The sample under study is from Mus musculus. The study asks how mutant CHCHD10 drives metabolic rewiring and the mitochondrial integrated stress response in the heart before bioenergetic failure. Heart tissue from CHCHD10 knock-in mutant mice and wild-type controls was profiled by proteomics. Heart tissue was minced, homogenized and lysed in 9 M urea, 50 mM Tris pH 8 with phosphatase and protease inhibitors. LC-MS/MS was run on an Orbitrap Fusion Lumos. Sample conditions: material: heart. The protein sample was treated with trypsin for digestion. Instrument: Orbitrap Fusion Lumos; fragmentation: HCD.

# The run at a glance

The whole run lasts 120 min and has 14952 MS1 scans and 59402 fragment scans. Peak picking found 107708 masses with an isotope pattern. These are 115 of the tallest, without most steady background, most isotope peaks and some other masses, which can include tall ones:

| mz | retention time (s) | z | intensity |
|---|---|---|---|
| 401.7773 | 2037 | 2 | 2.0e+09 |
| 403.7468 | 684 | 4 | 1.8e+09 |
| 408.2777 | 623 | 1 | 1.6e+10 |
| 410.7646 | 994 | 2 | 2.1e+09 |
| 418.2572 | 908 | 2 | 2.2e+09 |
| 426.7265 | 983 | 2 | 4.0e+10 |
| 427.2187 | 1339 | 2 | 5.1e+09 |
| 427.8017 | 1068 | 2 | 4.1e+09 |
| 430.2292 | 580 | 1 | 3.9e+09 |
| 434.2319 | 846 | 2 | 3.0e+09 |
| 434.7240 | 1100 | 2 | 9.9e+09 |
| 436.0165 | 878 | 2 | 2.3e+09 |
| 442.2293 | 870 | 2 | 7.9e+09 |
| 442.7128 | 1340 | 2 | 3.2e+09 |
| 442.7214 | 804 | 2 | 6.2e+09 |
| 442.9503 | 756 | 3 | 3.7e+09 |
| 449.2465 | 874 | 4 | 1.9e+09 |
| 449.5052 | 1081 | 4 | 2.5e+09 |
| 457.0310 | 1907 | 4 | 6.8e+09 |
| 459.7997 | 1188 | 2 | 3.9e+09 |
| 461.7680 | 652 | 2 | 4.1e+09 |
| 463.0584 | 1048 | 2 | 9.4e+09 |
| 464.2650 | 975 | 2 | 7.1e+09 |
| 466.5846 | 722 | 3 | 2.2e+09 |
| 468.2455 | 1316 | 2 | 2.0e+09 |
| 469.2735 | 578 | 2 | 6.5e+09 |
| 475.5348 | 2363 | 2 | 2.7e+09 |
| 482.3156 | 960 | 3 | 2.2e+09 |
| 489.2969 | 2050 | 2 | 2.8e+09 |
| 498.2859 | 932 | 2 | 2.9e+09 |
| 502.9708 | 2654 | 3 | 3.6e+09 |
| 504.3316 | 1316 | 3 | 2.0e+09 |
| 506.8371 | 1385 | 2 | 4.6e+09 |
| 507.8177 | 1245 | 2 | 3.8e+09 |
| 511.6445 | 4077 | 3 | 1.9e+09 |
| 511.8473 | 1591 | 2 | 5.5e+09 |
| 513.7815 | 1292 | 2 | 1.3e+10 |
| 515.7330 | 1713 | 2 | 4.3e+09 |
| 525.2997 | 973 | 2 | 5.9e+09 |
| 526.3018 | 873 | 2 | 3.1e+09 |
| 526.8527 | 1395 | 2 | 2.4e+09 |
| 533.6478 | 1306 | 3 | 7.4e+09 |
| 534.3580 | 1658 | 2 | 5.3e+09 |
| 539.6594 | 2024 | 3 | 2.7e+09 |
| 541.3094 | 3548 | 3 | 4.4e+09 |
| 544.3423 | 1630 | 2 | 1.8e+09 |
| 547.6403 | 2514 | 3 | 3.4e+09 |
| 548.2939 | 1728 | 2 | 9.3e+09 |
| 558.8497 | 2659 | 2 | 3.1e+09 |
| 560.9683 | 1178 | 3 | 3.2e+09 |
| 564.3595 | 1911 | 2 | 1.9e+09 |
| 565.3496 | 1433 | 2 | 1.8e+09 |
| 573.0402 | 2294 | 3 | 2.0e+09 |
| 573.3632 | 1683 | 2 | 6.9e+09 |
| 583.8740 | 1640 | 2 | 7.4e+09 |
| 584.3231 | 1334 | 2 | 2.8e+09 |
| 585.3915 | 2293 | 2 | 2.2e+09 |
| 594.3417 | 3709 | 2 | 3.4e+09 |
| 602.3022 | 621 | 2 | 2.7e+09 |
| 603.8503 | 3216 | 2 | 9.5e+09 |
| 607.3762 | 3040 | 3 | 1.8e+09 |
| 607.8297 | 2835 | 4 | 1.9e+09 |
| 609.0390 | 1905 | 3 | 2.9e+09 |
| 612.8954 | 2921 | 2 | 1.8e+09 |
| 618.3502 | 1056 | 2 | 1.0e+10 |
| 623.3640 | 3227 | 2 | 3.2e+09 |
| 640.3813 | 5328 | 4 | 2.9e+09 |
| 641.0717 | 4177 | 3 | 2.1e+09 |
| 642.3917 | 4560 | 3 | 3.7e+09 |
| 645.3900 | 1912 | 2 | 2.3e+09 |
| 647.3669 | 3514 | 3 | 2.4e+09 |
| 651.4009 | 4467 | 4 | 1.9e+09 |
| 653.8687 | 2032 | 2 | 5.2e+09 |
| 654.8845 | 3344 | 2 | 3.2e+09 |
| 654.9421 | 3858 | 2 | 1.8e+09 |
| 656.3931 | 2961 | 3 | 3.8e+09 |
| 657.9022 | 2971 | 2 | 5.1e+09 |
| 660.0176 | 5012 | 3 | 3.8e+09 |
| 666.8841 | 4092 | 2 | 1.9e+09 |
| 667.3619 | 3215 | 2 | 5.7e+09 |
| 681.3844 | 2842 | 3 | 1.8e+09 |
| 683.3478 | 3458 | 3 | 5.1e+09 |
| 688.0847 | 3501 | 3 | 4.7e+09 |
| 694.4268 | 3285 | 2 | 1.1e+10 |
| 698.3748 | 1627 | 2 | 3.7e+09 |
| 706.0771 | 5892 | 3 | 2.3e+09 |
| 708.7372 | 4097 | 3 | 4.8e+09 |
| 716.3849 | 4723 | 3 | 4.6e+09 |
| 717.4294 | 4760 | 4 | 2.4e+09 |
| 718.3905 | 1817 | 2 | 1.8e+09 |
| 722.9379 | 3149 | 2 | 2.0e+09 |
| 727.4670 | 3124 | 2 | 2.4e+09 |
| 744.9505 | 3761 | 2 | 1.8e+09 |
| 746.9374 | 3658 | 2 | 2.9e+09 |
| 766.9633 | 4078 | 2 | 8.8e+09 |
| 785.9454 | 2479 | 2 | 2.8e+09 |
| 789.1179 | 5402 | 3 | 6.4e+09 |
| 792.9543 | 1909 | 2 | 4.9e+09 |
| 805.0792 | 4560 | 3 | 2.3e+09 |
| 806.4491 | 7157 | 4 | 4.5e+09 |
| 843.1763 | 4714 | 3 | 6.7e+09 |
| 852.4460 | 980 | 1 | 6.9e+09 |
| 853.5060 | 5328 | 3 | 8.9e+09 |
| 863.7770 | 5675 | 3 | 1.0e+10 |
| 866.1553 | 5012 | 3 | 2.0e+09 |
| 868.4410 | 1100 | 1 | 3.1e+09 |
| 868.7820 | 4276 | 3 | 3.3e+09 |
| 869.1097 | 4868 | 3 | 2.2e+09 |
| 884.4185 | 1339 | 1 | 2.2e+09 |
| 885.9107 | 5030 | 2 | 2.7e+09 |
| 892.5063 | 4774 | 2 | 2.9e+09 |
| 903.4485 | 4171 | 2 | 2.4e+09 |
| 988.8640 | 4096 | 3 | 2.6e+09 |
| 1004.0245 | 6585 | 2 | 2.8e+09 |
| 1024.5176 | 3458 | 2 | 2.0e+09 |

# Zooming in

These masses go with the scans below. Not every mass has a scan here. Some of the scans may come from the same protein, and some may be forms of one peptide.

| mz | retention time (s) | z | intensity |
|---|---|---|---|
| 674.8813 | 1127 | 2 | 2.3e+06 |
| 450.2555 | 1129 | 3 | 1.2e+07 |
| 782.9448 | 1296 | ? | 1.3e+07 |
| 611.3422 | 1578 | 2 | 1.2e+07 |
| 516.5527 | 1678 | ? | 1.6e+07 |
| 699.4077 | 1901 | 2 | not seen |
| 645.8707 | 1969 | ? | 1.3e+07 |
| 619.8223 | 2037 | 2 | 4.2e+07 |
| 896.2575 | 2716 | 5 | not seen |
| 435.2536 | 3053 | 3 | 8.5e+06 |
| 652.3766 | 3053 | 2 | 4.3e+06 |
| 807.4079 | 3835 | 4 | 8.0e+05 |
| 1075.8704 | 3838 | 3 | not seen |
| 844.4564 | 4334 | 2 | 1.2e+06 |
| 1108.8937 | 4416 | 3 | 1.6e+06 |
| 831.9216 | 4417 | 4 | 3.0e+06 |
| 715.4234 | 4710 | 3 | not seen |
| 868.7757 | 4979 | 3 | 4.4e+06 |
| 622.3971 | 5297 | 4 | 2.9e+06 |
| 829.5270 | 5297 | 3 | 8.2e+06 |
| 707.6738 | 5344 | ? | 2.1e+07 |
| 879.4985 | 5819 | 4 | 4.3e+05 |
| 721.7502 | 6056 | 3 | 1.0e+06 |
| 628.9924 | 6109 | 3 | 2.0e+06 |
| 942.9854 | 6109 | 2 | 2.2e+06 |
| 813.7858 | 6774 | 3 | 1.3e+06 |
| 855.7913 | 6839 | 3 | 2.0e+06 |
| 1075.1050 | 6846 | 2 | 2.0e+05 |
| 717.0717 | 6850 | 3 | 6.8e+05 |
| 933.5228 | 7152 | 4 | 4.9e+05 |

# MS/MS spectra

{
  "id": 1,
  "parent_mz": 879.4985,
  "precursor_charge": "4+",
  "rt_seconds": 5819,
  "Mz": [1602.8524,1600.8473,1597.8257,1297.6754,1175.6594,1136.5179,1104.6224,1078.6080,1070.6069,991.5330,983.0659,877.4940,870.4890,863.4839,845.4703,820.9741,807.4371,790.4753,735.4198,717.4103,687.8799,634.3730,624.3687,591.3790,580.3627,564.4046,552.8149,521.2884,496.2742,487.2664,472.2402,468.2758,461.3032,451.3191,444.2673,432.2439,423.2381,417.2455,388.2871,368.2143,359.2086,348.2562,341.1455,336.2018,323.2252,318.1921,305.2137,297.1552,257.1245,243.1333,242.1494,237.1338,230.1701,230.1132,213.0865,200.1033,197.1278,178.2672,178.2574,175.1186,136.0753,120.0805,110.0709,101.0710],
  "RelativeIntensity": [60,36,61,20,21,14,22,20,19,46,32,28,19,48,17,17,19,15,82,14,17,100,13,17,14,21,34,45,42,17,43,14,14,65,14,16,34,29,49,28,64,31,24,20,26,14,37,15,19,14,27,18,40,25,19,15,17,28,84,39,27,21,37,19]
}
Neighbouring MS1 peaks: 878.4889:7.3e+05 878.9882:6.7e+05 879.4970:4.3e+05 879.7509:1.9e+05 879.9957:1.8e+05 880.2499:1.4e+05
Ion assignments:
y1+ +R: 175.1186
y3+ +LE: 417.2455
b3+ +(tmtpro)-LTD: 634.3730
b4+ +T: 735.4198
b5+ +Q: 863.4839
b6+ +Q: 991.5330
b7+ +I: 1104.6224
b4-H2O+: 717.4103
b5-H2O+: 845.4703
internal-LGA: 242.1494
imm(Q): 101.0710
whole tag: 305.2137
Best candidate: (tmtpro)-LTDTQQIVNIDLM(ox)LEISTPLGAVTPILER at M+1
Conf.: favoured
Competing matches: (tmtpro)-LTDTQQIVNIDLMLEISTPLGAVTP(ox)ILER at M+1 - outside chance; (tmtpro)-LTDTQQIVNIDLMLEISTP(ox)LGAVTPILER at M+1 - outside chance

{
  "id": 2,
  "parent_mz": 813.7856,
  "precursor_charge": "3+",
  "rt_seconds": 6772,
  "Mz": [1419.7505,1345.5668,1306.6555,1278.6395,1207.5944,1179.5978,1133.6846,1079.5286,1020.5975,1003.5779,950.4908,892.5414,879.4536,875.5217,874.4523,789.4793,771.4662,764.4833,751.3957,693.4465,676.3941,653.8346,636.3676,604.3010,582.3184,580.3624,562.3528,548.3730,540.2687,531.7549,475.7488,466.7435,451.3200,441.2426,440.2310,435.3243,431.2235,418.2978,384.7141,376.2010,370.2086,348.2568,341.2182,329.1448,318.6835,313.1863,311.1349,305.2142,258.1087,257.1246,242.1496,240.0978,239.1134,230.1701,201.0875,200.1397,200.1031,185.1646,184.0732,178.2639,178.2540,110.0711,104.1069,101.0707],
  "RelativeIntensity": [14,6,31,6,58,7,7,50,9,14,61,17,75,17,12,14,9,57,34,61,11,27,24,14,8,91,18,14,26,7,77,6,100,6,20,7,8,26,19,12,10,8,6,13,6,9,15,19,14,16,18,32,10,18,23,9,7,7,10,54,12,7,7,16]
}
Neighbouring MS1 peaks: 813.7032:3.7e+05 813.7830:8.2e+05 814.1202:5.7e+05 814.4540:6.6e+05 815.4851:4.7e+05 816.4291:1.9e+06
Ion assignments:
y1+ +K(tmtpro): 451.3200
y2+ +E: 580.3624
y3+ +L: 693.4465
y4+ +A: 764.4833
y5+ +Q: 892.5414
y6+ +Q: 1020.5975
y7+ +L: 1133.6846
b1+ +(tmtpro)-L: 418.2978
b2+ +W(diox): 636.3676
b3+ +D: 751.3957
b4+ +Q: 879.4536
b5+ +A: 950.4908
b6+ +E: 1079.5286
b7+ +Q: 1207.5944
b8+ +V: 1306.6555
b9+ +L: 1419.7505
y2-H2O+: 562.3528
y5-NH3+: 875.5217
y6-NH3+: 1003.5779
a7+: 1179.5978
internal-QA: 200.1031
internal-AE: 201.0875
internal-EQ-H2O: 240.0978
internal-LQ: 242.1496
internal-QQ: 257.1246
internal-EQ: 258.1087
internal-QAE-H2O: 311.1349
internal-QAL: 313.1863
internal-QAE: 329.1448
internal-QVL: 341.2182
internal-LQQ: 370.2086
internal-LQQA: 441.2426
imm(Q): 101.0707
whole tag: 305.2142
Best candidate: (tmtpro)-LW(diox)DQAEQVLQQALEK(tmtpro)
Conf.: probable
Competing matches: nothing close

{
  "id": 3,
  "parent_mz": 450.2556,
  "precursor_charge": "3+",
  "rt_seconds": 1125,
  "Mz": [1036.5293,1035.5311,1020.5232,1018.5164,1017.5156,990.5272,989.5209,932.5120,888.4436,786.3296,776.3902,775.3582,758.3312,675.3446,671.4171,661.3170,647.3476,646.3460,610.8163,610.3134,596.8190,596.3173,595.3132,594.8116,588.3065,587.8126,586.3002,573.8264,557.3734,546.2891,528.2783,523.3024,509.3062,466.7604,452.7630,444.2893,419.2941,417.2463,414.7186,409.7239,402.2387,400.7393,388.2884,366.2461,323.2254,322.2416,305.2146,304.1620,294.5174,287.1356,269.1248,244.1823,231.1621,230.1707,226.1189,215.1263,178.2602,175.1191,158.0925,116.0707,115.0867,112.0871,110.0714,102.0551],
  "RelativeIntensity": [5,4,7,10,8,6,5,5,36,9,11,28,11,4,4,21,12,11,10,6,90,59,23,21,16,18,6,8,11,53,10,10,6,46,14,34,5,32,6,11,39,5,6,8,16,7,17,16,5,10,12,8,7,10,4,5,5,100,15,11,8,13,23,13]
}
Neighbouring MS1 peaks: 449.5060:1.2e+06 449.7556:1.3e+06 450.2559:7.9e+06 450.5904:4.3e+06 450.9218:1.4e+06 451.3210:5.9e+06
Ion assignments:
y1+ +R: 175.1191
y2+ +E: 304.1620
y3+ +I: 417.2463
y4+ +E: 546.2891
y5+ +D: 661.3170
y6+ +N: 775.3582
y7+ +I: 888.4436
b1++ +(tmtpro)-R: 231.1621
b4++ +IND: 402.2387
b5+ +E: 932.5120
b5++: 466.7604
b6++ +I: 523.3024
y1-NH3+: 158.0925
y2-NH3+: 287.1356
y4-H2O+: 528.2783
y6-NH3+: 758.3312
b2-NH3+: 557.3734
b3-NH3+: 671.4171
imm(E): 102.0551
imm(R-NH3): 112.0871
whole tag: 305.2146
Best candidate: (tmtpro)-RINDEIER
Conf.: secure
Competing matches: nothing close

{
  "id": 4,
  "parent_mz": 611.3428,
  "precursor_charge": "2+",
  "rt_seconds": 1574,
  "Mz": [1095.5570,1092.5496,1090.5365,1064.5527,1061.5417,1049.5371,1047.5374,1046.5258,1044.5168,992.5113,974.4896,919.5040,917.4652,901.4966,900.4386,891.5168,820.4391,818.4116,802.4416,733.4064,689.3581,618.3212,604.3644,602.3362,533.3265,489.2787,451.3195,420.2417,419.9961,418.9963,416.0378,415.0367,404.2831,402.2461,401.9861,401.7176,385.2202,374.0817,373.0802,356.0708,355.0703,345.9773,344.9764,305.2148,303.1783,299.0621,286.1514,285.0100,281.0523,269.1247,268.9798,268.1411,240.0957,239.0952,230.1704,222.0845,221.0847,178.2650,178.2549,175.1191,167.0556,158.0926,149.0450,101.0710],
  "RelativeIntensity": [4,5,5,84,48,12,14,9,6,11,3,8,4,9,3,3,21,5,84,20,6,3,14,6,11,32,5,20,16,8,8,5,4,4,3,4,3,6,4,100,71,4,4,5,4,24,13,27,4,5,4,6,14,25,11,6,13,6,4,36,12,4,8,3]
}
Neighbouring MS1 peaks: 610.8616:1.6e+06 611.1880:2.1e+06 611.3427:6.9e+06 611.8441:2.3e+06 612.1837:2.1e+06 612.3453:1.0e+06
Ion assignments:
y1+ +R: 175.1191
y2+ +Q: 303.1783
y3+ +V: 402.2461
y4+ +S: 489.2787
y5+ +E: 618.3212
y6+ +A: 689.3581
y7+ +L: 802.4416
b1+ +(tmtpro)-D: 420.2417
b2+ +L: 533.3265
b3+ +A: 604.3644
b4+ +E: 733.4064
b5+ +S: 820.4391
b6+ +V: 919.5040
y1-NH3+: 158.0926
y2-NH3+: 286.1514
y3-NH3+: 385.2202
b6-H2O+: 901.4966
a6+: 891.5168
p-H2O++: 602.3362
imm(Q): 101.0710
whole tag: 305.2148
Best candidate: (tmtpro)-DLAESVQR
Conf.: secure
Competing matches: nothing close

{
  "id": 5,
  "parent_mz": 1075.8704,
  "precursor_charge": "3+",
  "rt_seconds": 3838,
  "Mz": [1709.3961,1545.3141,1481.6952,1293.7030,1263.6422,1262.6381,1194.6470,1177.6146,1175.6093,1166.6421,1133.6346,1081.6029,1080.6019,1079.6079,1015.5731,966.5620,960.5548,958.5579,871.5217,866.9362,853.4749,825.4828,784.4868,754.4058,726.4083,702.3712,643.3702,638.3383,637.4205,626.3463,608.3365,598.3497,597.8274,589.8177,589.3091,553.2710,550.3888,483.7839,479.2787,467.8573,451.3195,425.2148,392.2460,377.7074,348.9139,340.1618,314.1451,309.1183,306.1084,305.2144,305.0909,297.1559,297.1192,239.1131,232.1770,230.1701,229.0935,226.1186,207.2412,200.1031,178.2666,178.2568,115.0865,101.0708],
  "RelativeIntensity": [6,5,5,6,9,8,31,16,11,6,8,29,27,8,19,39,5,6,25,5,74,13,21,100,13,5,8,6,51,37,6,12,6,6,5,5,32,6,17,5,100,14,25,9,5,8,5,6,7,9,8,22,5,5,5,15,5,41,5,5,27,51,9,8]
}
Ion assignments:
y1+ +K(tmtpro): 451.3195
y2+ +V: 550.3888
y3+ +S: 637.4205
y4+ +F: 784.4868
y5+ +S: 871.5217
y6+ +S: 958.5579
y7+ +G: 1015.5731
y8+ +C(cam): 1175.6093
y9+ +S: 1262.6381
b1+ +(tmtpro)-S: 392.2460
b2+ +S: 479.2787
b3+ +F: 626.3463
b4+ +Q: 754.4058
b5+ +V: 853.4749
b6+ +L: 966.5620
b7+ +N: 1080.6019
b8+ +N: 1194.6470
b3-H2O+: 608.3365
b8-NH3+: 1177.6146
a3+: 598.3497
a4+: 726.4083
a5+: 825.4828
a8+: 1166.6421
internal-QA: 200.1031
internal-PQ: 226.1186
internal-NN: 229.0935
internal-PQA: 297.1559
internal-GC(cam)S: 305.0909
internal-QQG: 314.1451
internal-NPQ: 340.1618
internal-PQAQ: 425.2148
internal-PQAQQ: 553.2710
imm(Q): 101.0708
whole tag: 305.2144
b7+ M+1: 1081.6029
y9+ M+1: 1263.6422
Best candidate: (tmtpro)-SSFQVLNNPQAQQGC(cam)SC(cam)GSSFSVK(tmtpro)
Conf.: secure
Competing matches: nothing close

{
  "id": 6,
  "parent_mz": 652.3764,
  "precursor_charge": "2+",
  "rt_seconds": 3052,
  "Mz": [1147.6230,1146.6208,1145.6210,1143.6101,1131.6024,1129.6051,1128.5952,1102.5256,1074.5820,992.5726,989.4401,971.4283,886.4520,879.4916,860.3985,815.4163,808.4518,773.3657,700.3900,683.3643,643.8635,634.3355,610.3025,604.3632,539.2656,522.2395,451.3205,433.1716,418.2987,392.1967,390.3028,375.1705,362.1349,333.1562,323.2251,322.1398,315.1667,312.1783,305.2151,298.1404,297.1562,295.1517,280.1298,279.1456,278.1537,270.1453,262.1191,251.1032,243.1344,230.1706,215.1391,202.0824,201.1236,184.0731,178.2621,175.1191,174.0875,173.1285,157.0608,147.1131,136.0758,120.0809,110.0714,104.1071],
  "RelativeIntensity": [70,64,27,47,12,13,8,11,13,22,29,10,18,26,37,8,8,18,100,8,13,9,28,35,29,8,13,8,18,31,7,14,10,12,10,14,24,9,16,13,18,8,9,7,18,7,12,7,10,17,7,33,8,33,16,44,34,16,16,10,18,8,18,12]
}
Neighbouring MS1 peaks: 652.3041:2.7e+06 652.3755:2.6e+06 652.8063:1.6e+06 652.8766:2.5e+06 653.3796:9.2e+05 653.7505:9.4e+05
Ion assignments:
y1+ +R: 175.1191
y2+ +H: 312.1783
y6+: 700.3900
y7+ +D: 815.4163
y8+ +A: 886.4520
b1+ +(tmtpro)-L: 418.2987
b3+ +AD: 604.3632
b5+ +FG: 808.4518
b6+ +A: 879.4916
b7+ +L: 992.5726
y2-NH3+: 295.1517
y6-NH3+: 683.3643
a1+: 390.3028
p-NH3++: 643.8635
imm(H): 110.0714
imm(F): 120.0809
whole tag: 305.2151
Best candidate: (tmtpro)-LADFGALHR
Conf.: secure
Competing matches: nothing close

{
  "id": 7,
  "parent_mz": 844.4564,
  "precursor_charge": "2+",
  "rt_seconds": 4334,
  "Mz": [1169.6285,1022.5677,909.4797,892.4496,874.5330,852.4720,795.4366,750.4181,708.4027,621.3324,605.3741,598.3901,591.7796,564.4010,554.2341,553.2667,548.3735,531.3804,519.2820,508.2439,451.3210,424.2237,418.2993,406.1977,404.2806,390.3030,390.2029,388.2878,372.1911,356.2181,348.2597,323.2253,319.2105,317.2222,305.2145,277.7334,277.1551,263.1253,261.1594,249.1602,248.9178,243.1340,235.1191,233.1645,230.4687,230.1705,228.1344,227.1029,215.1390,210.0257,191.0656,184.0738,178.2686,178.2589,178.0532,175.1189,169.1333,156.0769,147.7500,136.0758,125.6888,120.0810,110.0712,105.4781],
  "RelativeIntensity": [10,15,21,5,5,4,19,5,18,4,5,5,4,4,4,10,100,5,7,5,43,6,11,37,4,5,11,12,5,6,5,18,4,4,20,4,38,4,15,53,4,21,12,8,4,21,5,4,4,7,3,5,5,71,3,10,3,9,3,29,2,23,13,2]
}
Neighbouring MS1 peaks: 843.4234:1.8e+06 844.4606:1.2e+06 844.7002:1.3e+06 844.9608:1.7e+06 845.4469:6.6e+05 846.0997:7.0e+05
Ion assignments:
y1+ +K(tmtpro): 451.3210
y2+ +P: 548.3735
y3+ +C(cam): 708.4027
y4+ +S: 795.4366
y5+ +N: 909.4797
y6+ +L: 1022.5677
y7+ +F: 1169.6285
b2+ +YI: 277.1551
b3+ +E: 406.1977
b4+ +L: 519.2820
y5-NH3+: 892.4496
a2+: 249.1602
internal-IE-CO: 215.1390
internal-LN: 228.1344
internal-LF-CO: 233.1645
internal-IE: 243.1340
internal-LF: 261.1594
internal-IEL: 356.2181
internal-ELF-H2O: 372.1911
internal-ELF: 390.2029
imm(F): 120.0810
imm(Y): 136.0758
whole tag: 305.2145
Best candidate: YIELFLNSC(cam)PK(tmtpro)
Conf.: secure
Competing matches: nothing close

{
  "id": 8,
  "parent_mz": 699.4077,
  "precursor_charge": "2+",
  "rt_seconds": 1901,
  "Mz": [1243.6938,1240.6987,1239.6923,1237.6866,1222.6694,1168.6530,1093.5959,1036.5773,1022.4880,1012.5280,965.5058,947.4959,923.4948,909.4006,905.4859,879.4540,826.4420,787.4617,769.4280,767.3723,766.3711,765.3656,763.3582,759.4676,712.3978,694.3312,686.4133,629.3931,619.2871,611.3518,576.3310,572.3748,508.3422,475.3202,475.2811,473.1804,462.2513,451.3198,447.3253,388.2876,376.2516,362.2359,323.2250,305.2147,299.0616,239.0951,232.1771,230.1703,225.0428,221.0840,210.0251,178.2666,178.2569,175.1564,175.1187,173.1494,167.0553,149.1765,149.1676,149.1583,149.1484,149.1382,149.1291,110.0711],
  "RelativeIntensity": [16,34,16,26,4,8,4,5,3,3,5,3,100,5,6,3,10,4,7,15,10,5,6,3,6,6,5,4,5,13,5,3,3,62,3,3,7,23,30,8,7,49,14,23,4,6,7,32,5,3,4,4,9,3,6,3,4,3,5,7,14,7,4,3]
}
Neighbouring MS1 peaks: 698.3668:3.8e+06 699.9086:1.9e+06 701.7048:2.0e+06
Ion assignments:
y1+ +K(tmtpro): 451.3198
y2+ +C(cam): 611.3518
y3+ +T: 712.3978
y5+ +GG: 826.4420
y6+ +P: 923.4948
y6++: 462.2513
y7+ +L: 1036.5773
b1+ +(tmtpro)-G: 362.2359
b2+ +L: 475.3202
b3+ +P: 572.3748
b4+ +G: 629.3931
b5+ +G: 686.4133
b6+ +T: 787.4617
b7+ +C(cam): 947.4959
y6-H2O+: 905.4859
a2+: 447.3253
a6+: 759.4676
internal-PGGTC(cam): 473.1804
whole tag: 305.2147
Best candidate: (tmtpro)-GLPGGTC(cam)K(tmtpro)
Conf.: secure
Competing matches: nothing close

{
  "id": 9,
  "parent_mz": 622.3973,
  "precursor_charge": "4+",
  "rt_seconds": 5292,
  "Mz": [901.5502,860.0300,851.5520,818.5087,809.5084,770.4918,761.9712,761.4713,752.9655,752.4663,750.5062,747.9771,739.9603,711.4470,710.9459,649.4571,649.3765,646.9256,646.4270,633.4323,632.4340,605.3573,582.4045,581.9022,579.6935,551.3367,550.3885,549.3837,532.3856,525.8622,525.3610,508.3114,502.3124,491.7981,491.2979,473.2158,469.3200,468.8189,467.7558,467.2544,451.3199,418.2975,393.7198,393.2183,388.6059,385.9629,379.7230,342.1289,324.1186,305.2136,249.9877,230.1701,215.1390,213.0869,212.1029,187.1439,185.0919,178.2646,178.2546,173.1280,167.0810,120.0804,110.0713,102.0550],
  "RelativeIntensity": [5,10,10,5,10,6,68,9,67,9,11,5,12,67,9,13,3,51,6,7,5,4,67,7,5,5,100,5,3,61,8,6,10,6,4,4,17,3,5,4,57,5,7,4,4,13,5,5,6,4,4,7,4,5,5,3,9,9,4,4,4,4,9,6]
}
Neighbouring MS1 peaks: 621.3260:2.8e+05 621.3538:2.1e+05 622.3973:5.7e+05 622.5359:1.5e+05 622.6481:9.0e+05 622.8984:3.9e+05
Ion assignments:
y1+ +K(tmtpro): 451.3199
y2+ +V: 550.3885
y3+ +V: 649.4571
y4+ +T: 750.5062
y5+ +T: 851.5520
b3++ +(tmtpro)-K(tmtpro)TV: 469.3200
b4++ +I: 525.8622
b5++ +I: 582.4045
b6++ +E: 646.9256
b7++ +E: 711.4470
b8++ +T: 761.9712
b9++ +I: 818.5087
y3-NH3+: 632.4340
b8-H2O++: 752.9655
b9-H2O++: 809.5084
b10-H2O++: 860.0300
internal-TI-CO: 187.1439
internal-TI: 215.1390
imm(E): 102.0550
whole tag: 305.2136
Best candidate: (tmtpro)-K(tmtpro)TVIIEETITTVVK(tmtpro)
Conf.: secure
Competing matches: nothing close

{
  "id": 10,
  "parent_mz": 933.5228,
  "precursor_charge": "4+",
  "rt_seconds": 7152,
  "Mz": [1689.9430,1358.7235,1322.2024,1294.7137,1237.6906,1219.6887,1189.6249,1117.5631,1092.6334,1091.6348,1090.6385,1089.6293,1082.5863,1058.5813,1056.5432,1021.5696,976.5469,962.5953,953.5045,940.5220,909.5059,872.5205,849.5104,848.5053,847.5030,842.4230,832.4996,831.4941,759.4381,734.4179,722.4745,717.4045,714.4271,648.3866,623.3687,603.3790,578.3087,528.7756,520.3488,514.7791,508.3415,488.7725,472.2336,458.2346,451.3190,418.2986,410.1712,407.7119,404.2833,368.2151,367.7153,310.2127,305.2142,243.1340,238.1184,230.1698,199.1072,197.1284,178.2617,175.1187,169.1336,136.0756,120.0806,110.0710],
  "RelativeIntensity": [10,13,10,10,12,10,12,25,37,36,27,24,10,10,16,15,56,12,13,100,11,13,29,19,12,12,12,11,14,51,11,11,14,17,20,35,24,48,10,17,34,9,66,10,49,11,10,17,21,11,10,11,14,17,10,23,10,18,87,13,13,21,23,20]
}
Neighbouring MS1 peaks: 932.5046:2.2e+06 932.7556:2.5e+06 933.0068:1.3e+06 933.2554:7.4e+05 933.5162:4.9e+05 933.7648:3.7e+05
Ion assignments:
y1+ +R: 175.1187
y7+: 714.4271
y9+ +PE: 940.5220
y12+ +PTV: 1237.6906
y13+ +G: 1294.7137
y17+: 1689.9430
b1+ +(tmtpro)-V: 404.2833
b3+ +AQ: 603.3790
b4+ +M: 734.4179
b5+ +L: 847.5030
b6+ +E: 976.5469
b7+ +I: 1089.6293
b15++: 1021.5696
y12-H2O+: 1219.6887
internal-IPV: 310.2127
imm(H): 110.0710
imm(Y): 136.0756
whole tag: 305.2142
b7+ M+1: 1090.6385
b7+ M+2: 1091.6348
b7+ M+3: 1092.6334
Best candidate: (tmtpro)-VAQMLEIPVLLTEHYPQGLGPTVPELGAQGLR
Conf.: probable
Competing matches: nothing close

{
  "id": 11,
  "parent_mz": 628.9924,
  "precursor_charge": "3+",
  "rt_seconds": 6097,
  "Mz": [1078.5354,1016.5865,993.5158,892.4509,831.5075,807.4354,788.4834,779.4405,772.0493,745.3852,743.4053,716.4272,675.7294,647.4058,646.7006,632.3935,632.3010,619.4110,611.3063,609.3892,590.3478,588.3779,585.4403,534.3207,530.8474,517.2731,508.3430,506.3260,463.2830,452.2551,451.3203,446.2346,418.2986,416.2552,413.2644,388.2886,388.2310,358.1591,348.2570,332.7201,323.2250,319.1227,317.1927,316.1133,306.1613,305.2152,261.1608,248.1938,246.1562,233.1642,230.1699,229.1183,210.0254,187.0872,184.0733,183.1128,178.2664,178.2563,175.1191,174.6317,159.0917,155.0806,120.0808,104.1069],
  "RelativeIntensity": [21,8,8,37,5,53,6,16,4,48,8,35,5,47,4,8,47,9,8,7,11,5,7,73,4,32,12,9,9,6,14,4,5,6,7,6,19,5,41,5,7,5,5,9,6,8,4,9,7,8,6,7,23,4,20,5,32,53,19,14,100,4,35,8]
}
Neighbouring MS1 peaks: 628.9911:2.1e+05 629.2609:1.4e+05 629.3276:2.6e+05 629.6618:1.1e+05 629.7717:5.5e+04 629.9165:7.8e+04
Ion assignments:
y1+ +R: 175.1191
y2+ +A: 246.1562
y3+ +A: 317.1927
y4+ +A: 388.2310
y5+ +E: 517.2731
y6+ +D: 632.3010
y7+ +L: 745.3852
y8+ +F: 892.4509
y9+ +W: 1078.5354
b2+ +(tmtpro)-TG: 463.2830
b3+ +A: 534.3207
b4+ +L: 647.4058
b5+ +C(cam): 807.4354
b6+ +W: 993.5158
a3+: 506.3260
a4+: 619.4110
a5+: 779.4405
internal-LD: 229.1183
internal-FL-CO: 233.1642
internal-FL: 261.1608
internal-DEA: 316.1133
internal-LDE: 358.1591
imm(F): 120.0808
imm(W): 159.0917
whole tag: 305.2152
Best candidate: (tmtpro)-TGALC(cam)WFLDEAAAR
Conf.: secure
Competing matches: nothing close

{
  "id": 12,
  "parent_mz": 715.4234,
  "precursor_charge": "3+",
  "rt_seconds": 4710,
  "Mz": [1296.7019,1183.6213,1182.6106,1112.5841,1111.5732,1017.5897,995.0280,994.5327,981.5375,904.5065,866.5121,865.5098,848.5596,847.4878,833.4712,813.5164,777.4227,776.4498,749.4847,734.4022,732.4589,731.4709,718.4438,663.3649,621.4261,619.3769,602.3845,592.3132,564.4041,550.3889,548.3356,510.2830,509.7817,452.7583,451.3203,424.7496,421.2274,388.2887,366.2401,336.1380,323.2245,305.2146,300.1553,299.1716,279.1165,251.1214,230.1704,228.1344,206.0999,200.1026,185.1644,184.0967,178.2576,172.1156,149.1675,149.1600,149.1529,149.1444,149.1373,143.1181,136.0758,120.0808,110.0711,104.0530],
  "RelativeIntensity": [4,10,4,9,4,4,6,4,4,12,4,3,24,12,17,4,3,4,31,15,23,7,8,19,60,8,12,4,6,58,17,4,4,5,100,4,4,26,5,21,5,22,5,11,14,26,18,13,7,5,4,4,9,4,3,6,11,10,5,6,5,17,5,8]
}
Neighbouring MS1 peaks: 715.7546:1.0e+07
Ion assignments: no ion series assigned
Best candidate: no confident match

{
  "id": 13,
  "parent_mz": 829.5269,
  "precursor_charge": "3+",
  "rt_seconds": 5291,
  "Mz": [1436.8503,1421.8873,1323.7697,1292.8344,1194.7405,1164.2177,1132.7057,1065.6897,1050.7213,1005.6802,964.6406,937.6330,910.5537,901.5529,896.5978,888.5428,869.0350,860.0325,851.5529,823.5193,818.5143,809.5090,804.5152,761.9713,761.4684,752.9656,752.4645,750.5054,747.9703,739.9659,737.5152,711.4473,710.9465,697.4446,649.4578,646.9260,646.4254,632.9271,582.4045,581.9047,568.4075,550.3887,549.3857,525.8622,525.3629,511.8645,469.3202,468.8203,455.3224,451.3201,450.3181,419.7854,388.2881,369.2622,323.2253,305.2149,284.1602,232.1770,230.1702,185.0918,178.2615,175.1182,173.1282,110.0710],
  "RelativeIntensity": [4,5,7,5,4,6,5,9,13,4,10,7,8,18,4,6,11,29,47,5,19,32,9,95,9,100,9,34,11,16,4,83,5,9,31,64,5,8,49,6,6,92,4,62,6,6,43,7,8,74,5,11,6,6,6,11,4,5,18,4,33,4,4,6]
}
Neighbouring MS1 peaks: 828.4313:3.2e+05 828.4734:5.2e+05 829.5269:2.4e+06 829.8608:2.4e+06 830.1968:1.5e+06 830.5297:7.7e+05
The same neutral mass as scan 9, at another charge and at about the same time. The peaks in common include scan 9's b7++, b8++, b9++, y1+, y2+, y3+, y4+ and y5+.
Ion assignments:
y1+ +K(tmtpro): 451.3201
y2+ +V: 550.3887
y3+ +V: 649.4578
y4+ +T: 750.5054
y5+ +T: 851.5529
y6+ +I: 964.6406
y7+ +T: 1065.6897
y9+ +EE: 1323.7697
y10+ +I: 1436.8503
b1+ +(tmtpro)-K(tmtpro): 737.5152
b1++: 369.2622
b2++ +T: 419.7854
b3+ +V: 937.6330
b3++: 469.3202
b4+ +I: 1050.7213
b4++: 525.8622
b5++ +I: 582.4045
b6+ +E: 1292.8344
b6++: 646.9260
b7+ +E: 1421.8873
b7++: 711.4473
b8++ +T: 761.9713
b9++ +I: 818.5143
b10++ +T: 869.0350
b8-H2O++: 752.9656
b9-H2O++: 809.5090
b10-H2O++: 860.0325
b11-H2O++: 910.5537
p-H2O+++: 823.5193
whole tag: 305.2149
Best candidate: (tmtpro)-K(tmtpro)TVIIEETITTVVK(tmtpro)
Conf.: secure
Competing matches: nothing close

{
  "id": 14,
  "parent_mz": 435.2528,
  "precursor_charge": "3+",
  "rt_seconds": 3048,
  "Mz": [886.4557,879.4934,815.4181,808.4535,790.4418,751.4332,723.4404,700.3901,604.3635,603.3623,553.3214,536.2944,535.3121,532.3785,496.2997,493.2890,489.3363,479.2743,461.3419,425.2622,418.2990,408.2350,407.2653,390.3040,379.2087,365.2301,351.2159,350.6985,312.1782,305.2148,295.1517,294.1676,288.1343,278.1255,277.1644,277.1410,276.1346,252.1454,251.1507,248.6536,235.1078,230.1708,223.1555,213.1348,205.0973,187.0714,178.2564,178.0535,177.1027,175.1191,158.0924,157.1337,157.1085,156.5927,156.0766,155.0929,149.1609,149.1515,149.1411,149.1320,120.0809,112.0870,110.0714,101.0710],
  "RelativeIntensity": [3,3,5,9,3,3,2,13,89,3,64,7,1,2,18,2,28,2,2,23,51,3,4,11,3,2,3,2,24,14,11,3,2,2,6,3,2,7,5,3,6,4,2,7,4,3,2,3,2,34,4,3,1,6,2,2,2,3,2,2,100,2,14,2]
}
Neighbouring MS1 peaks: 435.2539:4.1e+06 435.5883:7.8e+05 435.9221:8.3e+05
The same neutral mass as scan 6, in a different charge state and at about the same time. Shared peaks include scan 6's b3+, b5+, b6+, y1+, y2+, y6+, y7+ and y8+.
Ion assignments:
y1+ +R: 175.1191
y2+ +H: 312.1782
y2++: 156.5927
y3+ +L: 425.2622
y3++: 213.1348
y4+ +A: 496.2997
y4++: 248.6536
y5+ +G: 553.3214
y5++: 277.1644
y6+ +F: 700.3901
y6++: 350.6985
y7+ +D: 815.4181
y8+ +A: 886.4557
b1+ +(tmtpro)-L: 418.2990
b2+ +A: 489.3363
b3+ +D: 604.3635
b4+ +F: 751.4332
b5+ +G: 808.4535
b6+ +A: 879.4934
y1-H2O+: 157.1085
y1-NH3+: 158.0924
y2-H2O+: 294.1676
y2-NH3+: 295.1517
y3-NH3+: 408.2350
y4-NH3+: 479.2743
y5-NH3+: 536.2944
b5-H2O+: 790.4418
a1+: 390.3040
a2+: 461.3419
a4+: 723.4404
internal-FG-CO: 177.1027
internal-AD: 187.0714
internal-FG: 205.0973
internal-LH-CO: 223.1555
internal-LH: 251.1507
internal-FGA: 276.1346
internal-GALH: 379.2087
imm(H): 110.0714
imm(R-NH3): 112.0870
imm(F): 120.0809
whole tag: 305.2148
Best candidate: (tmtpro)-LADFGALHR
Conf.: secure
Competing matches: nothing close

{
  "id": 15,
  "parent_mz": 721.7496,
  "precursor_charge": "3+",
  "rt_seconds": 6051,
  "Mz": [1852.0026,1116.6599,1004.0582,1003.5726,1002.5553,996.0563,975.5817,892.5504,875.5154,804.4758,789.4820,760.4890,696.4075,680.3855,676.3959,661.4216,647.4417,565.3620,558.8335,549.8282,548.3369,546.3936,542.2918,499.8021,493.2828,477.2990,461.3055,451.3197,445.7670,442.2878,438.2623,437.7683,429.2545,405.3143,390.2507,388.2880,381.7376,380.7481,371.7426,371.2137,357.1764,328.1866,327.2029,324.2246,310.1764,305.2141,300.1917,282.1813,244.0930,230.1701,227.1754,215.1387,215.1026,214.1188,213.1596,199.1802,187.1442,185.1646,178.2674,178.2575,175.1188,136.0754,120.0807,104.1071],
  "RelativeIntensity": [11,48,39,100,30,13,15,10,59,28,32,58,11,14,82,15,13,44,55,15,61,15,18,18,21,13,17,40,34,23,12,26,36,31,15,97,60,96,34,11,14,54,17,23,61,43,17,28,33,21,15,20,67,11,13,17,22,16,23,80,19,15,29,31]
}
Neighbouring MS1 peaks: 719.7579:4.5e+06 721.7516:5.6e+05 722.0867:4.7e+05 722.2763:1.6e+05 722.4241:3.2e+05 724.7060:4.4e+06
Ion assignments:
y1+ +R: 175.1188
y4++ +YLK(tmtpro): 442.2878
y5++ +D: 499.8021
y8++ +FVD: 680.3855
b2+ +(tmtpro)-TA: 477.2990
b5+ +VLD: 804.4758
imm(F): 120.0807
imm(Y): 136.0754
whole tag: 305.2141
Best candidate: (tmtpro)-TAVLDFVDDYLK(tmtpro)R
Conf.: probable
Competing matches: nothing close

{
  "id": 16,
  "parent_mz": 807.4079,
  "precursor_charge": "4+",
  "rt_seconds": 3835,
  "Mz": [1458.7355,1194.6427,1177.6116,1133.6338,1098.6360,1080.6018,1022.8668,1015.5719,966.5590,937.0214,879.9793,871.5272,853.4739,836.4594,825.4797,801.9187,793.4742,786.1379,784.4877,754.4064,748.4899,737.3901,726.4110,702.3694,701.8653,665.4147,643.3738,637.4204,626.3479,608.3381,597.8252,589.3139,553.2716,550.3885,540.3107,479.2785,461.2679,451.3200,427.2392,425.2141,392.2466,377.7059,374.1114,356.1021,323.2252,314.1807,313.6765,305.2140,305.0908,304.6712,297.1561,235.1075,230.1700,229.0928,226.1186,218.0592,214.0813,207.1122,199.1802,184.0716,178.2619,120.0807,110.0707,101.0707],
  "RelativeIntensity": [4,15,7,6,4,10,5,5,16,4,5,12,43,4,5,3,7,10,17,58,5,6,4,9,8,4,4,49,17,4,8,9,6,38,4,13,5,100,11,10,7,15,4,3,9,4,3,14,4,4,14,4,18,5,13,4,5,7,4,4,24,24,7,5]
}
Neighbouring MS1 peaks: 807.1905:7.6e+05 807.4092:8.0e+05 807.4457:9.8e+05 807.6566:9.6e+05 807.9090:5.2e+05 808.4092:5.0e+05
Ion assignments:
y1+ +K(tmtpro): 451.3200
y2+ +V: 550.3885
y3+ +S: 637.4204
y4+ +F: 784.4877
y5+ +S: 871.5272
y7+ +GS: 1015.5719
b1+ +(tmtpro)-S: 392.2466
b2+ +S: 479.2785
b3+ +F: 626.3479
b4+ +Q: 754.4064
b5+ +V: 853.4739
b6+ +L: 966.5590
b7+ +N: 1080.6018
b8+ +N: 1194.6427
b2-H2O+: 461.2679
b3-H2O+: 608.3381
b8-NH3+: 1177.6116
a4+: 726.4110
a5+: 825.4797
internal-SF-CO: 207.1122
internal-GC(cam): 218.0592
internal-PQ: 226.1186
internal-NN: 229.0928
internal-SF: 235.1075
internal-PQA: 297.1561
internal-GC(cam)S: 305.0908
internal-PQAQ: 425.2141
internal-PQAQQ: 553.2716
imm(Q): 101.0707
imm(F): 120.0807
whole tag: 305.2140
Best candidate: (tmtpro)-SSFQVLNNPQAQQGC(cam)SC(cam)GSSFSVK(tmtpro) at M+1
Conf.: secure
Competing matches: nothing close

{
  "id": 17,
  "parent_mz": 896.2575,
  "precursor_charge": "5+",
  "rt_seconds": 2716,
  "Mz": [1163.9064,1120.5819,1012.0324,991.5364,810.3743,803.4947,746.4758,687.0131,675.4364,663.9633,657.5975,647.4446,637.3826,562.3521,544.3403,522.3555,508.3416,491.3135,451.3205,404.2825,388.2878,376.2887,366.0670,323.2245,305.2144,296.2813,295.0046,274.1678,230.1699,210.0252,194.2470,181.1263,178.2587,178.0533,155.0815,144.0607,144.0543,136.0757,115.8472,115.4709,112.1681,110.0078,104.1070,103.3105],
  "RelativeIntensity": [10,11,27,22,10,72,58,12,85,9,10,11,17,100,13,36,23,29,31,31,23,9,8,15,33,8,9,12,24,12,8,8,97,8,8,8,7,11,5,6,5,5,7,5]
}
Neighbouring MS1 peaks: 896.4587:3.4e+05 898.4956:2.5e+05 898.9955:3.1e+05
Ion assignments:
y1+ +K(tmtpro): 451.3205
y2+ +A: 522.3555
y3+ +D: 637.3826
y6+ +PQE: 991.5364
y7+ +E: 1120.5819
y12++: 1012.0324
y22+++: 1163.9064
b1+ +(tmtpro)-V: 404.2825
b2+ +S: 491.3135
b3+ +A: 562.3521
b4+ +L: 675.4364
b5+ +A: 746.4758
b6+ +G: 803.4947
b3-H2O+: 544.3403
a1+: 376.2887
a4+: 647.4446
internal-GP: 155.0815
whole tag: 305.2144
Best candidate: (tmtpro)-VSALAGPSSDDENEEESK(tmtpro)PEK(tmtpro)EDEPQEDAK(tmtpro) at M+1
Conf.: favoured
Competing matches: (tmtpro)-VSALAGPSSDDEN(deam)EEESK(tmtpro)PEK(tmtpro)EDEPQEDAK(tmtpro) - outside chance

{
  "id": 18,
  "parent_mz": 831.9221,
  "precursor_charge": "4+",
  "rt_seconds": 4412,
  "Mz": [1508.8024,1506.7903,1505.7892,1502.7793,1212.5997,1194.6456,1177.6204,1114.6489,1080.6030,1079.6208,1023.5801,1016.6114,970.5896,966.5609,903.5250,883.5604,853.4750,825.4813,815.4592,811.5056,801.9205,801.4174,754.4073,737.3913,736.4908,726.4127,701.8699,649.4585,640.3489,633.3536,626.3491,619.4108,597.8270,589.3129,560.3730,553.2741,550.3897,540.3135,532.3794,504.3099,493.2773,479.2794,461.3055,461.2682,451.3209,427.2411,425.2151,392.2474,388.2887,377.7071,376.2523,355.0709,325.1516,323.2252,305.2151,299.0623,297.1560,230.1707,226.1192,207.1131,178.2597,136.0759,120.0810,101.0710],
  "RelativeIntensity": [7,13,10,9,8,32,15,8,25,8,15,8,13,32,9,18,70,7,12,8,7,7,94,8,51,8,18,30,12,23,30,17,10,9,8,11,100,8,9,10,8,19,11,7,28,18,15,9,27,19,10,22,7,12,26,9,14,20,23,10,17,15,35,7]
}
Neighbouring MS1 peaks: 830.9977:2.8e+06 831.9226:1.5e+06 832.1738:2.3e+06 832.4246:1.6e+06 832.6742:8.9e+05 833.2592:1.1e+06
Relative to scan 5, the neutral mass is about 99.07 Da heavier. Recurring here: scan 5's b1+, b2+, b3+, b4+, b5+, b6+, b7+ and b8+. Shifted by that mass: scan 5's y1+ to 550.3897 (y2+ here), y2+ to 649.4585 (y3+ here), y3+ to 736.4908 (y4+ here), y4+ to 883.5604 (y5+ here), y5+ to 970.5896 (y6+ here).
Ion assignments:
y2+ +K(tmtpro)V: 550.3897
y3+ +V: 649.4585
y4+ +S: 736.4908
y5+ +F: 883.5604
y6+ +S: 970.5896
y8+ +GS: 1114.6489
b1+ +(tmtpro)-S: 392.2474
b2+ +S: 479.2794
b3+ +F: 626.3491
b4+ +Q: 754.4073
b5+ +V: 853.4750
b6+ +L: 966.5609
b7+ +N: 1080.6030
b8+ +N: 1194.6456
y2-H2O+: 532.3794
b2-H2O+: 461.2682
b8-NH3+: 1177.6204
a4+: 726.4127
a5+: 825.4813
internal-PQ: 226.1192
internal-PQA: 297.1560
internal-PQAQ: 425.2151
internal-PQAQQ: 553.2741
internal-SVK(tmtpro): 619.4108
imm(Q): 101.0710
imm(F): 120.0810
whole tag: 305.2151
Best candidate: (tmtpro)-SSFQVLNNPQAQQGC(cam)SC(cam)GSSFSVK(tmtpro)V
Conf.: secure
Competing matches: nothing close

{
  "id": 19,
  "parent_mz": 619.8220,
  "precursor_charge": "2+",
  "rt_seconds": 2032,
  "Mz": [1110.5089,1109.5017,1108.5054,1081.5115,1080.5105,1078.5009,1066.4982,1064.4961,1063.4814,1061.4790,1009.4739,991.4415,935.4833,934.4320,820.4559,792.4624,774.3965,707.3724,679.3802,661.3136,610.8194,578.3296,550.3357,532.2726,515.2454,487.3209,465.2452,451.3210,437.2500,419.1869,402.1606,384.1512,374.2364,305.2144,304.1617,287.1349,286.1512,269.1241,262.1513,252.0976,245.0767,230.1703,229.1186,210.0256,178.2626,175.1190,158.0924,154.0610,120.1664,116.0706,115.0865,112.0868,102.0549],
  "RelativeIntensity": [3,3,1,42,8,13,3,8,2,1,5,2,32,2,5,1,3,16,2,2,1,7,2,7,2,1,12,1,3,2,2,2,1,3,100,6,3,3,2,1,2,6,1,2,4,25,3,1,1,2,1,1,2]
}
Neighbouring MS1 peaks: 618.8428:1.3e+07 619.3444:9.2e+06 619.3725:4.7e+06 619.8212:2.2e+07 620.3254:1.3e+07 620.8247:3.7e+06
Ion assignments:
y1+ +R: 175.1190
y2+ +E: 304.1617
y3+ +D: 419.1869
y4+ +L: 532.2726
y5+ +E: 661.3136
y6+ +I: 774.3965
b1+ +(tmtpro)-C(cam): 465.2452
b2+ +I: 578.3296
b3+ +E: 707.3724
b4+ +L: 820.4559
b5+ +D: 935.4833
y1-NH3+: 158.0924
y2-H2O+: 286.1512
y2-NH3+: 287.1349
y3-NH3+: 402.1606
y4-NH3+: 515.2454
a1+: 437.2500
a2+: 550.3357
a3+: 679.3802
a4+: 792.4624
p-H2O++: 610.8194
internal-LD: 229.1186
internal-DE: 245.0767
imm(E): 102.0549
imm(R-NH3): 112.0868
whole tag: 305.2144
Best candidate: (tmtpro)-C(cam)IELDER
Conf.: secure
Competing matches: nothing close

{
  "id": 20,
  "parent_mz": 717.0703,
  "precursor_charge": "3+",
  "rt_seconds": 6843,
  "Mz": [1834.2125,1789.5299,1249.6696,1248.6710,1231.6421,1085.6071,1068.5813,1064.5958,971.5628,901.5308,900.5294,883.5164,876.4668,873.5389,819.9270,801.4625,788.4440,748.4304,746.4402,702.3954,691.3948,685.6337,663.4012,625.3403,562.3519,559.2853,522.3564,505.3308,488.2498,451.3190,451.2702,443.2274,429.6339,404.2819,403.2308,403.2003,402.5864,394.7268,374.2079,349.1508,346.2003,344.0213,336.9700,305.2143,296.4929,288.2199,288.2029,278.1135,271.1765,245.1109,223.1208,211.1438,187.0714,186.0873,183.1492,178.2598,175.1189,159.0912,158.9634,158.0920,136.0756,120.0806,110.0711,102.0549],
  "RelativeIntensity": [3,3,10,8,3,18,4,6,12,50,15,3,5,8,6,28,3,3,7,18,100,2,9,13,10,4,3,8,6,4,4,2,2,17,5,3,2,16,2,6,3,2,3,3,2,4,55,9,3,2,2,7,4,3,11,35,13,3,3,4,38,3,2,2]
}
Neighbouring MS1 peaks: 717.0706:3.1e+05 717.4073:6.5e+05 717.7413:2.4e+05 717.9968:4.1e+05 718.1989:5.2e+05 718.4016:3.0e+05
Ion assignments:
y1+ +R: 175.1189
y2+ +L: 288.2029
y3+ +D: 403.2308
y5+ +WL: 702.3954
y6+ +V: 801.4625
y7+ +V: 900.5294
y8+ +A: 971.5628
y9+ +N: 1085.6071
y10+ +Y: 1248.6710
b1+ +(tmtpro)-V: 404.2819
b2+ +T: 505.3308
b3+ +G: 562.3519
b4+ +E: 691.3948
b5+ +P: 788.4440
b6+ +L: 901.5308
b7+ +Y: 1064.5958
b9+ +NA: 1249.6696
y1-NH3+: 158.0920
y2-NH3+: 271.1765
y9-NH3+: 1068.5813
b6-H2O+: 883.5164
a4+: 663.4012
a6+: 873.5389
internal-PL-CO: 183.1492
internal-NA: 186.0873
internal-GE: 187.0714
internal-PL: 211.1438
internal-YN: 278.1135
internal-YNA: 349.1508
internal-PLY: 374.2079
internal-PLYN: 488.2498
internal-PLYNA: 559.2853
imm(E): 102.0549
imm(Y): 136.0756
imm(W): 159.0912
whole tag: 305.2143
Best candidate: (tmtpro)-VTGEPLYNAVVWLDLR
Conf.: secure
Competing matches: nothing close

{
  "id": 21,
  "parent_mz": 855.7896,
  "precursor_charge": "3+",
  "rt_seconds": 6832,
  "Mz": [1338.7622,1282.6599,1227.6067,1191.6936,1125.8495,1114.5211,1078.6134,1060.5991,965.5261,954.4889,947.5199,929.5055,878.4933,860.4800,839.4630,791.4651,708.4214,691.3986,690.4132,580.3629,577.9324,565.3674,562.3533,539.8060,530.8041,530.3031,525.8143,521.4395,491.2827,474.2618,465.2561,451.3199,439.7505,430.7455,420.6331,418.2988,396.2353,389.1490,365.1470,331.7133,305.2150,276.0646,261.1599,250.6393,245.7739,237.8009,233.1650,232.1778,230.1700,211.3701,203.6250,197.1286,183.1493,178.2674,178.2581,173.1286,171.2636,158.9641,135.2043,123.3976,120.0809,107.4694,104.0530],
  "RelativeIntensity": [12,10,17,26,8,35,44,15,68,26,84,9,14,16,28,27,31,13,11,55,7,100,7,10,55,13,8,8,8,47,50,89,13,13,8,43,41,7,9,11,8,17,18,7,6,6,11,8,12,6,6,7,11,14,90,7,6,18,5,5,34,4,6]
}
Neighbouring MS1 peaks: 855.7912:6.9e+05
Ion assignments:
y1+ +K(tmtpro): 451.3199
y2+ +E: 580.3629
y3+ +Q: 708.4214
y4+ +M: 839.4630
y5+ +D: 954.4889
y6+ +C(cam): 1114.5211
y7+ +L: 1227.6067
b1+ +(tmtpro)-I: 418.2988
b2+ +F: 565.3674
b4+ +PE: 791.4651
b5+ +S: 878.4933
b6+ +S: 965.5261
b7+ +I: 1078.6134
b8+ +L: 1191.6936
b9+ +F: 1338.7622
y2-H2O+: 562.3533
y3-H2O+: 690.4132
y3-NH3+: 691.3986
b5-H2O+: 860.4800
b6-H2O+: 947.5199
b7-H2O+: 1060.5991
internal-LF-CO: 233.1650
internal-LF: 261.1599
internal-C(cam)D: 276.0646
internal-LC(cam)D: 389.1490
imm(M): 104.0530
imm(F): 120.0809
whole tag: 305.2150
Best candidate: (tmtpro)-IFPESSILFLC(cam)DMQEK(tmtpro)
Conf.: secure
Competing matches: nothing close

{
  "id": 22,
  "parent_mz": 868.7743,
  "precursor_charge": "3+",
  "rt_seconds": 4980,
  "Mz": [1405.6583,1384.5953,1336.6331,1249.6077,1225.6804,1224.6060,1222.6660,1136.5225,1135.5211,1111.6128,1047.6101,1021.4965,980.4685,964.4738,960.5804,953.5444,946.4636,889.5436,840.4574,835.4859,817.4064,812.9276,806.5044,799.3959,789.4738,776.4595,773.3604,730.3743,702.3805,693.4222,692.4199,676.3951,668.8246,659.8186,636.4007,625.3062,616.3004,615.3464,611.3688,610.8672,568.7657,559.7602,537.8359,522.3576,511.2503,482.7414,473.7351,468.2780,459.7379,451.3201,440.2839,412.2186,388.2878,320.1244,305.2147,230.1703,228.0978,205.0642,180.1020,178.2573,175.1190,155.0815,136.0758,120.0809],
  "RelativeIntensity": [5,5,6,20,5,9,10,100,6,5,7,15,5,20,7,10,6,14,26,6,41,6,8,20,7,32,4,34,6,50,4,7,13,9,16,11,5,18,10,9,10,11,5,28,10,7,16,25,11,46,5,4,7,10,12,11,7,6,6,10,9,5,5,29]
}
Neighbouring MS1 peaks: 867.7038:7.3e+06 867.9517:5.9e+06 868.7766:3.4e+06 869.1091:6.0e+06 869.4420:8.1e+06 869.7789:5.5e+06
Ion assignments: no ion series assigned
Best candidate: not identified
A peptide near this m/z would explain some peaks: (tmtpro)-YFDSFGDLSSASAIM(ox)GNAK(tmtpro)/3 at m/z 869.11, with y1+ 451.3201, y2+ 522.3576, b2+ 615.3464, y3+ 636.4007, y4+ 693.4222, b3+ 730.3743, b4+ 817.4064, y5+ 840.4574, y6+ 953.5444, b5+ 964.4738, b6+ 1021.4965, y8+ 1111.6128, b7+ 1136.5225, b8+ 1249.6077, b9+ 1336.6331

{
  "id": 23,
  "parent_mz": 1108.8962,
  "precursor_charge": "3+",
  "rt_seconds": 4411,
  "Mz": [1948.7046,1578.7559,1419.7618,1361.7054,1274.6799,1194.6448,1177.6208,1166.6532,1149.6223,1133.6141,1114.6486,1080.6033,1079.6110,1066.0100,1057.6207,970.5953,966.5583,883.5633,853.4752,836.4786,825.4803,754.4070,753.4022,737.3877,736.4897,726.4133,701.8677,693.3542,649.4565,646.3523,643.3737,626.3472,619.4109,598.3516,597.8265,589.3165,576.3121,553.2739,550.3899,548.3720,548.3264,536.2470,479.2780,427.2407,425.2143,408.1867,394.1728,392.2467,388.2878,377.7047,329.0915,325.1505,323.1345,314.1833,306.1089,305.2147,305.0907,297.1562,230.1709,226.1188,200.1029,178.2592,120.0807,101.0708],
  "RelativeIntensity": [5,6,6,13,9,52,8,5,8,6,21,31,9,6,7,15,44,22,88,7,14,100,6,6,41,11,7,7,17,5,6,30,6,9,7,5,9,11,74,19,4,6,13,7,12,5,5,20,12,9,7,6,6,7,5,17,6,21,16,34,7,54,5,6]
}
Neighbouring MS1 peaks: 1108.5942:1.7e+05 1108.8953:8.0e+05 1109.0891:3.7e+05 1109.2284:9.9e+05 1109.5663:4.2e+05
The same neutral mass as scan 18, in a different charge state and at about the same time. Shared peaks include scan 18's b7+, b8+, y2+, y3+, y4+, y5+, y6+ and y8+.
Ion assignments:
y2+ +K(tmtpro)V: 550.3899
y3+ +V: 649.4565
y4+ +S: 736.4897
y5+ +F: 883.5633
y6+ +S: 970.5953
y7+ +S: 1057.6207
y8+ +G: 1114.6486
y9+ +C(cam): 1274.6799
y10+ +S: 1361.7054
y12+ +GC(cam): 1578.7559
y17++: 1066.0100
b1+ +(tmtpro)-S: 392.2467
b2+ +S: 479.2780
b3+ +F: 626.3472
b4+ +Q: 754.4070
b5+ +V: 853.4752
b6+ +L: 966.5583
b7+ +N: 1080.6033
b8+ +N: 1194.6448
b10+ +PQ: 1419.7618
b4-NH3+: 737.3877
b8-NH3+: 1177.6208
a3+: 598.3516
a4+: 726.4133
a5+: 825.4803
a8+: 1166.6532
internal-QA: 200.1029
internal-PQ: 226.1188
internal-PQA: 297.1562
internal-GC(cam)S: 305.0907
internal-PQAQ: 425.2143
internal-PQAQQ: 553.2739
internal-SVK(tmtpro): 619.4109
imm(Q): 101.0708
imm(F): 120.0807
whole tag: 305.2147
Best candidate: (tmtpro)-SSFQVLNNPQAQQGC(cam)SC(cam)GSSFSVK(tmtpro)V
Conf.: secure
Competing matches: nothing close

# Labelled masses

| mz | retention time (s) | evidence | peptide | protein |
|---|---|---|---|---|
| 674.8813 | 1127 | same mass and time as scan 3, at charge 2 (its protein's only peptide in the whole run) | (tmtpro)-RINDEIER | Gnaq (rests on one peptide) |
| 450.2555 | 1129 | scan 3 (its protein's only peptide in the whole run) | (tmtpro)-RINDEIER | Gnaq (rests on one peptide) |
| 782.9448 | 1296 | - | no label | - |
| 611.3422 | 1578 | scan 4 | (tmtpro)-DLAESVQR | Tars2 |
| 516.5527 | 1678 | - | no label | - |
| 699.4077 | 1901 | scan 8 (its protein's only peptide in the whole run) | (tmtpro)-GLPGGTC(cam)K(tmtpro) | Chchd6 (rests on one peptide) |
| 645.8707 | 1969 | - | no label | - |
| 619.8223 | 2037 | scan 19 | (tmtpro)-C(cam)IELDER | Cops3 |
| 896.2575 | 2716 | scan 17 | (tmtpro)-VSALAGPSSDDENEEESK(tmtpro)PEK(tmtpro)EDEPQEDAK(tmtpro) at M+1 (uncertain) | Hectd1 |
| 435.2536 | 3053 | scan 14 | (tmtpro)-LADFGALHR | Tars2 |
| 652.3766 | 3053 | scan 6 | (tmtpro)-LADFGALHR | Tars2 |
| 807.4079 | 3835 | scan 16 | (tmtpro)-SSFQVLNNPQAQQGC(cam)SC(cam)GSSFSVK(tmtpro) at M+1 | Isca2 |
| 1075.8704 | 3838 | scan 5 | (tmtpro)-SSFQVLNNPQAQQGC(cam)SC(cam)GSSFSVK(tmtpro) | Isca2 |
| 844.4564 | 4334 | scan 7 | YIELFLNSC(cam)PK(tmtpro) | Grsf1 |
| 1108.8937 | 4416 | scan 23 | (tmtpro)-SSFQVLNNPQAQQGC(cam)SC(cam)GSSFSVK(tmtpro)V | Isca2 |
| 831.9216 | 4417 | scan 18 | (tmtpro)-SSFQVLNNPQAQQGC(cam)SC(cam)GSSFSVK(tmtpro)V | Isca2 |
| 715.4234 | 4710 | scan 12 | no label | - |
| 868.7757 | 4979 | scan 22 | no label | - |
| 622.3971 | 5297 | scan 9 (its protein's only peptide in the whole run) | (tmtpro)-K(tmtpro)TVIIEETITTVVK(tmtpro) | Obscn (rests on one peptide) |
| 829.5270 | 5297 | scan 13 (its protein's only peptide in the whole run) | (tmtpro)-K(tmtpro)TVIIEETITTVVK(tmtpro) | Obscn (rests on one peptide) |
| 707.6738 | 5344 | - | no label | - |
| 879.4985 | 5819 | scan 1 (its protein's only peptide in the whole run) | (tmtpro)-LTDTQQIVNIDLM(ox)LEISTPLGAVTPILER at M+1 (site uncertain) | Ufsp2 (rests on one peptide) |
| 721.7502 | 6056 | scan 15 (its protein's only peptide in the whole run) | (tmtpro)-TAVLDFVDDYLK(tmtpro)R | Stx18 (rests on one peptide) |
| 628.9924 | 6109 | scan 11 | (tmtpro)-TGALC(cam)WFLDEAAAR | Pgls |
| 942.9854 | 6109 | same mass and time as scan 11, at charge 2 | (tmtpro)-TGALC(cam)WFLDEAAAR | Pgls |
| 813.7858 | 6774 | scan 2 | (tmtpro)-LW(diox)DQAEQVLQQALEK(tmtpro) | Tars2 |
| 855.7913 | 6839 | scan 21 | (tmtpro)-IFPESSILFLC(cam)DMQEK(tmtpro) | Isoc2b |
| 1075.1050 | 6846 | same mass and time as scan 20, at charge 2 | (tmtpro)-VTGEPLYNAVVWLDLR | Gk |
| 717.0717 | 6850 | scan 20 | (tmtpro)-VTGEPLYNAVVWLDLR | Gk |
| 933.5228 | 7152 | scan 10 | (tmtpro)-VAQMLEIPVLLTEHYPQGLGPTVPELGAQGLR | Isoc2b |

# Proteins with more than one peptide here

- Scans 2, 4, 6 and 14: 3 peptides of Threonine--tRNA ligase, mitochondrial (Tars2, Q3UQ84). These scans cover residues 435-443, 512-526 and 700-707 of its 723 residues.
- Scans 5, 16, 18 and 23: 2 peptides of Iron-sulfur cluster assembly 2 homolog, mitochondrial (Isca2, Q9DCB8). These scans cover residues 130-154 of its 154 residues.
- Scans 10 and 21: 2 peptides of Isochorismatase domain-containing protein 2B (Isoc2b, Q9DCC7). These scans cover residues 11-26 and 47-78 of its 210 residues.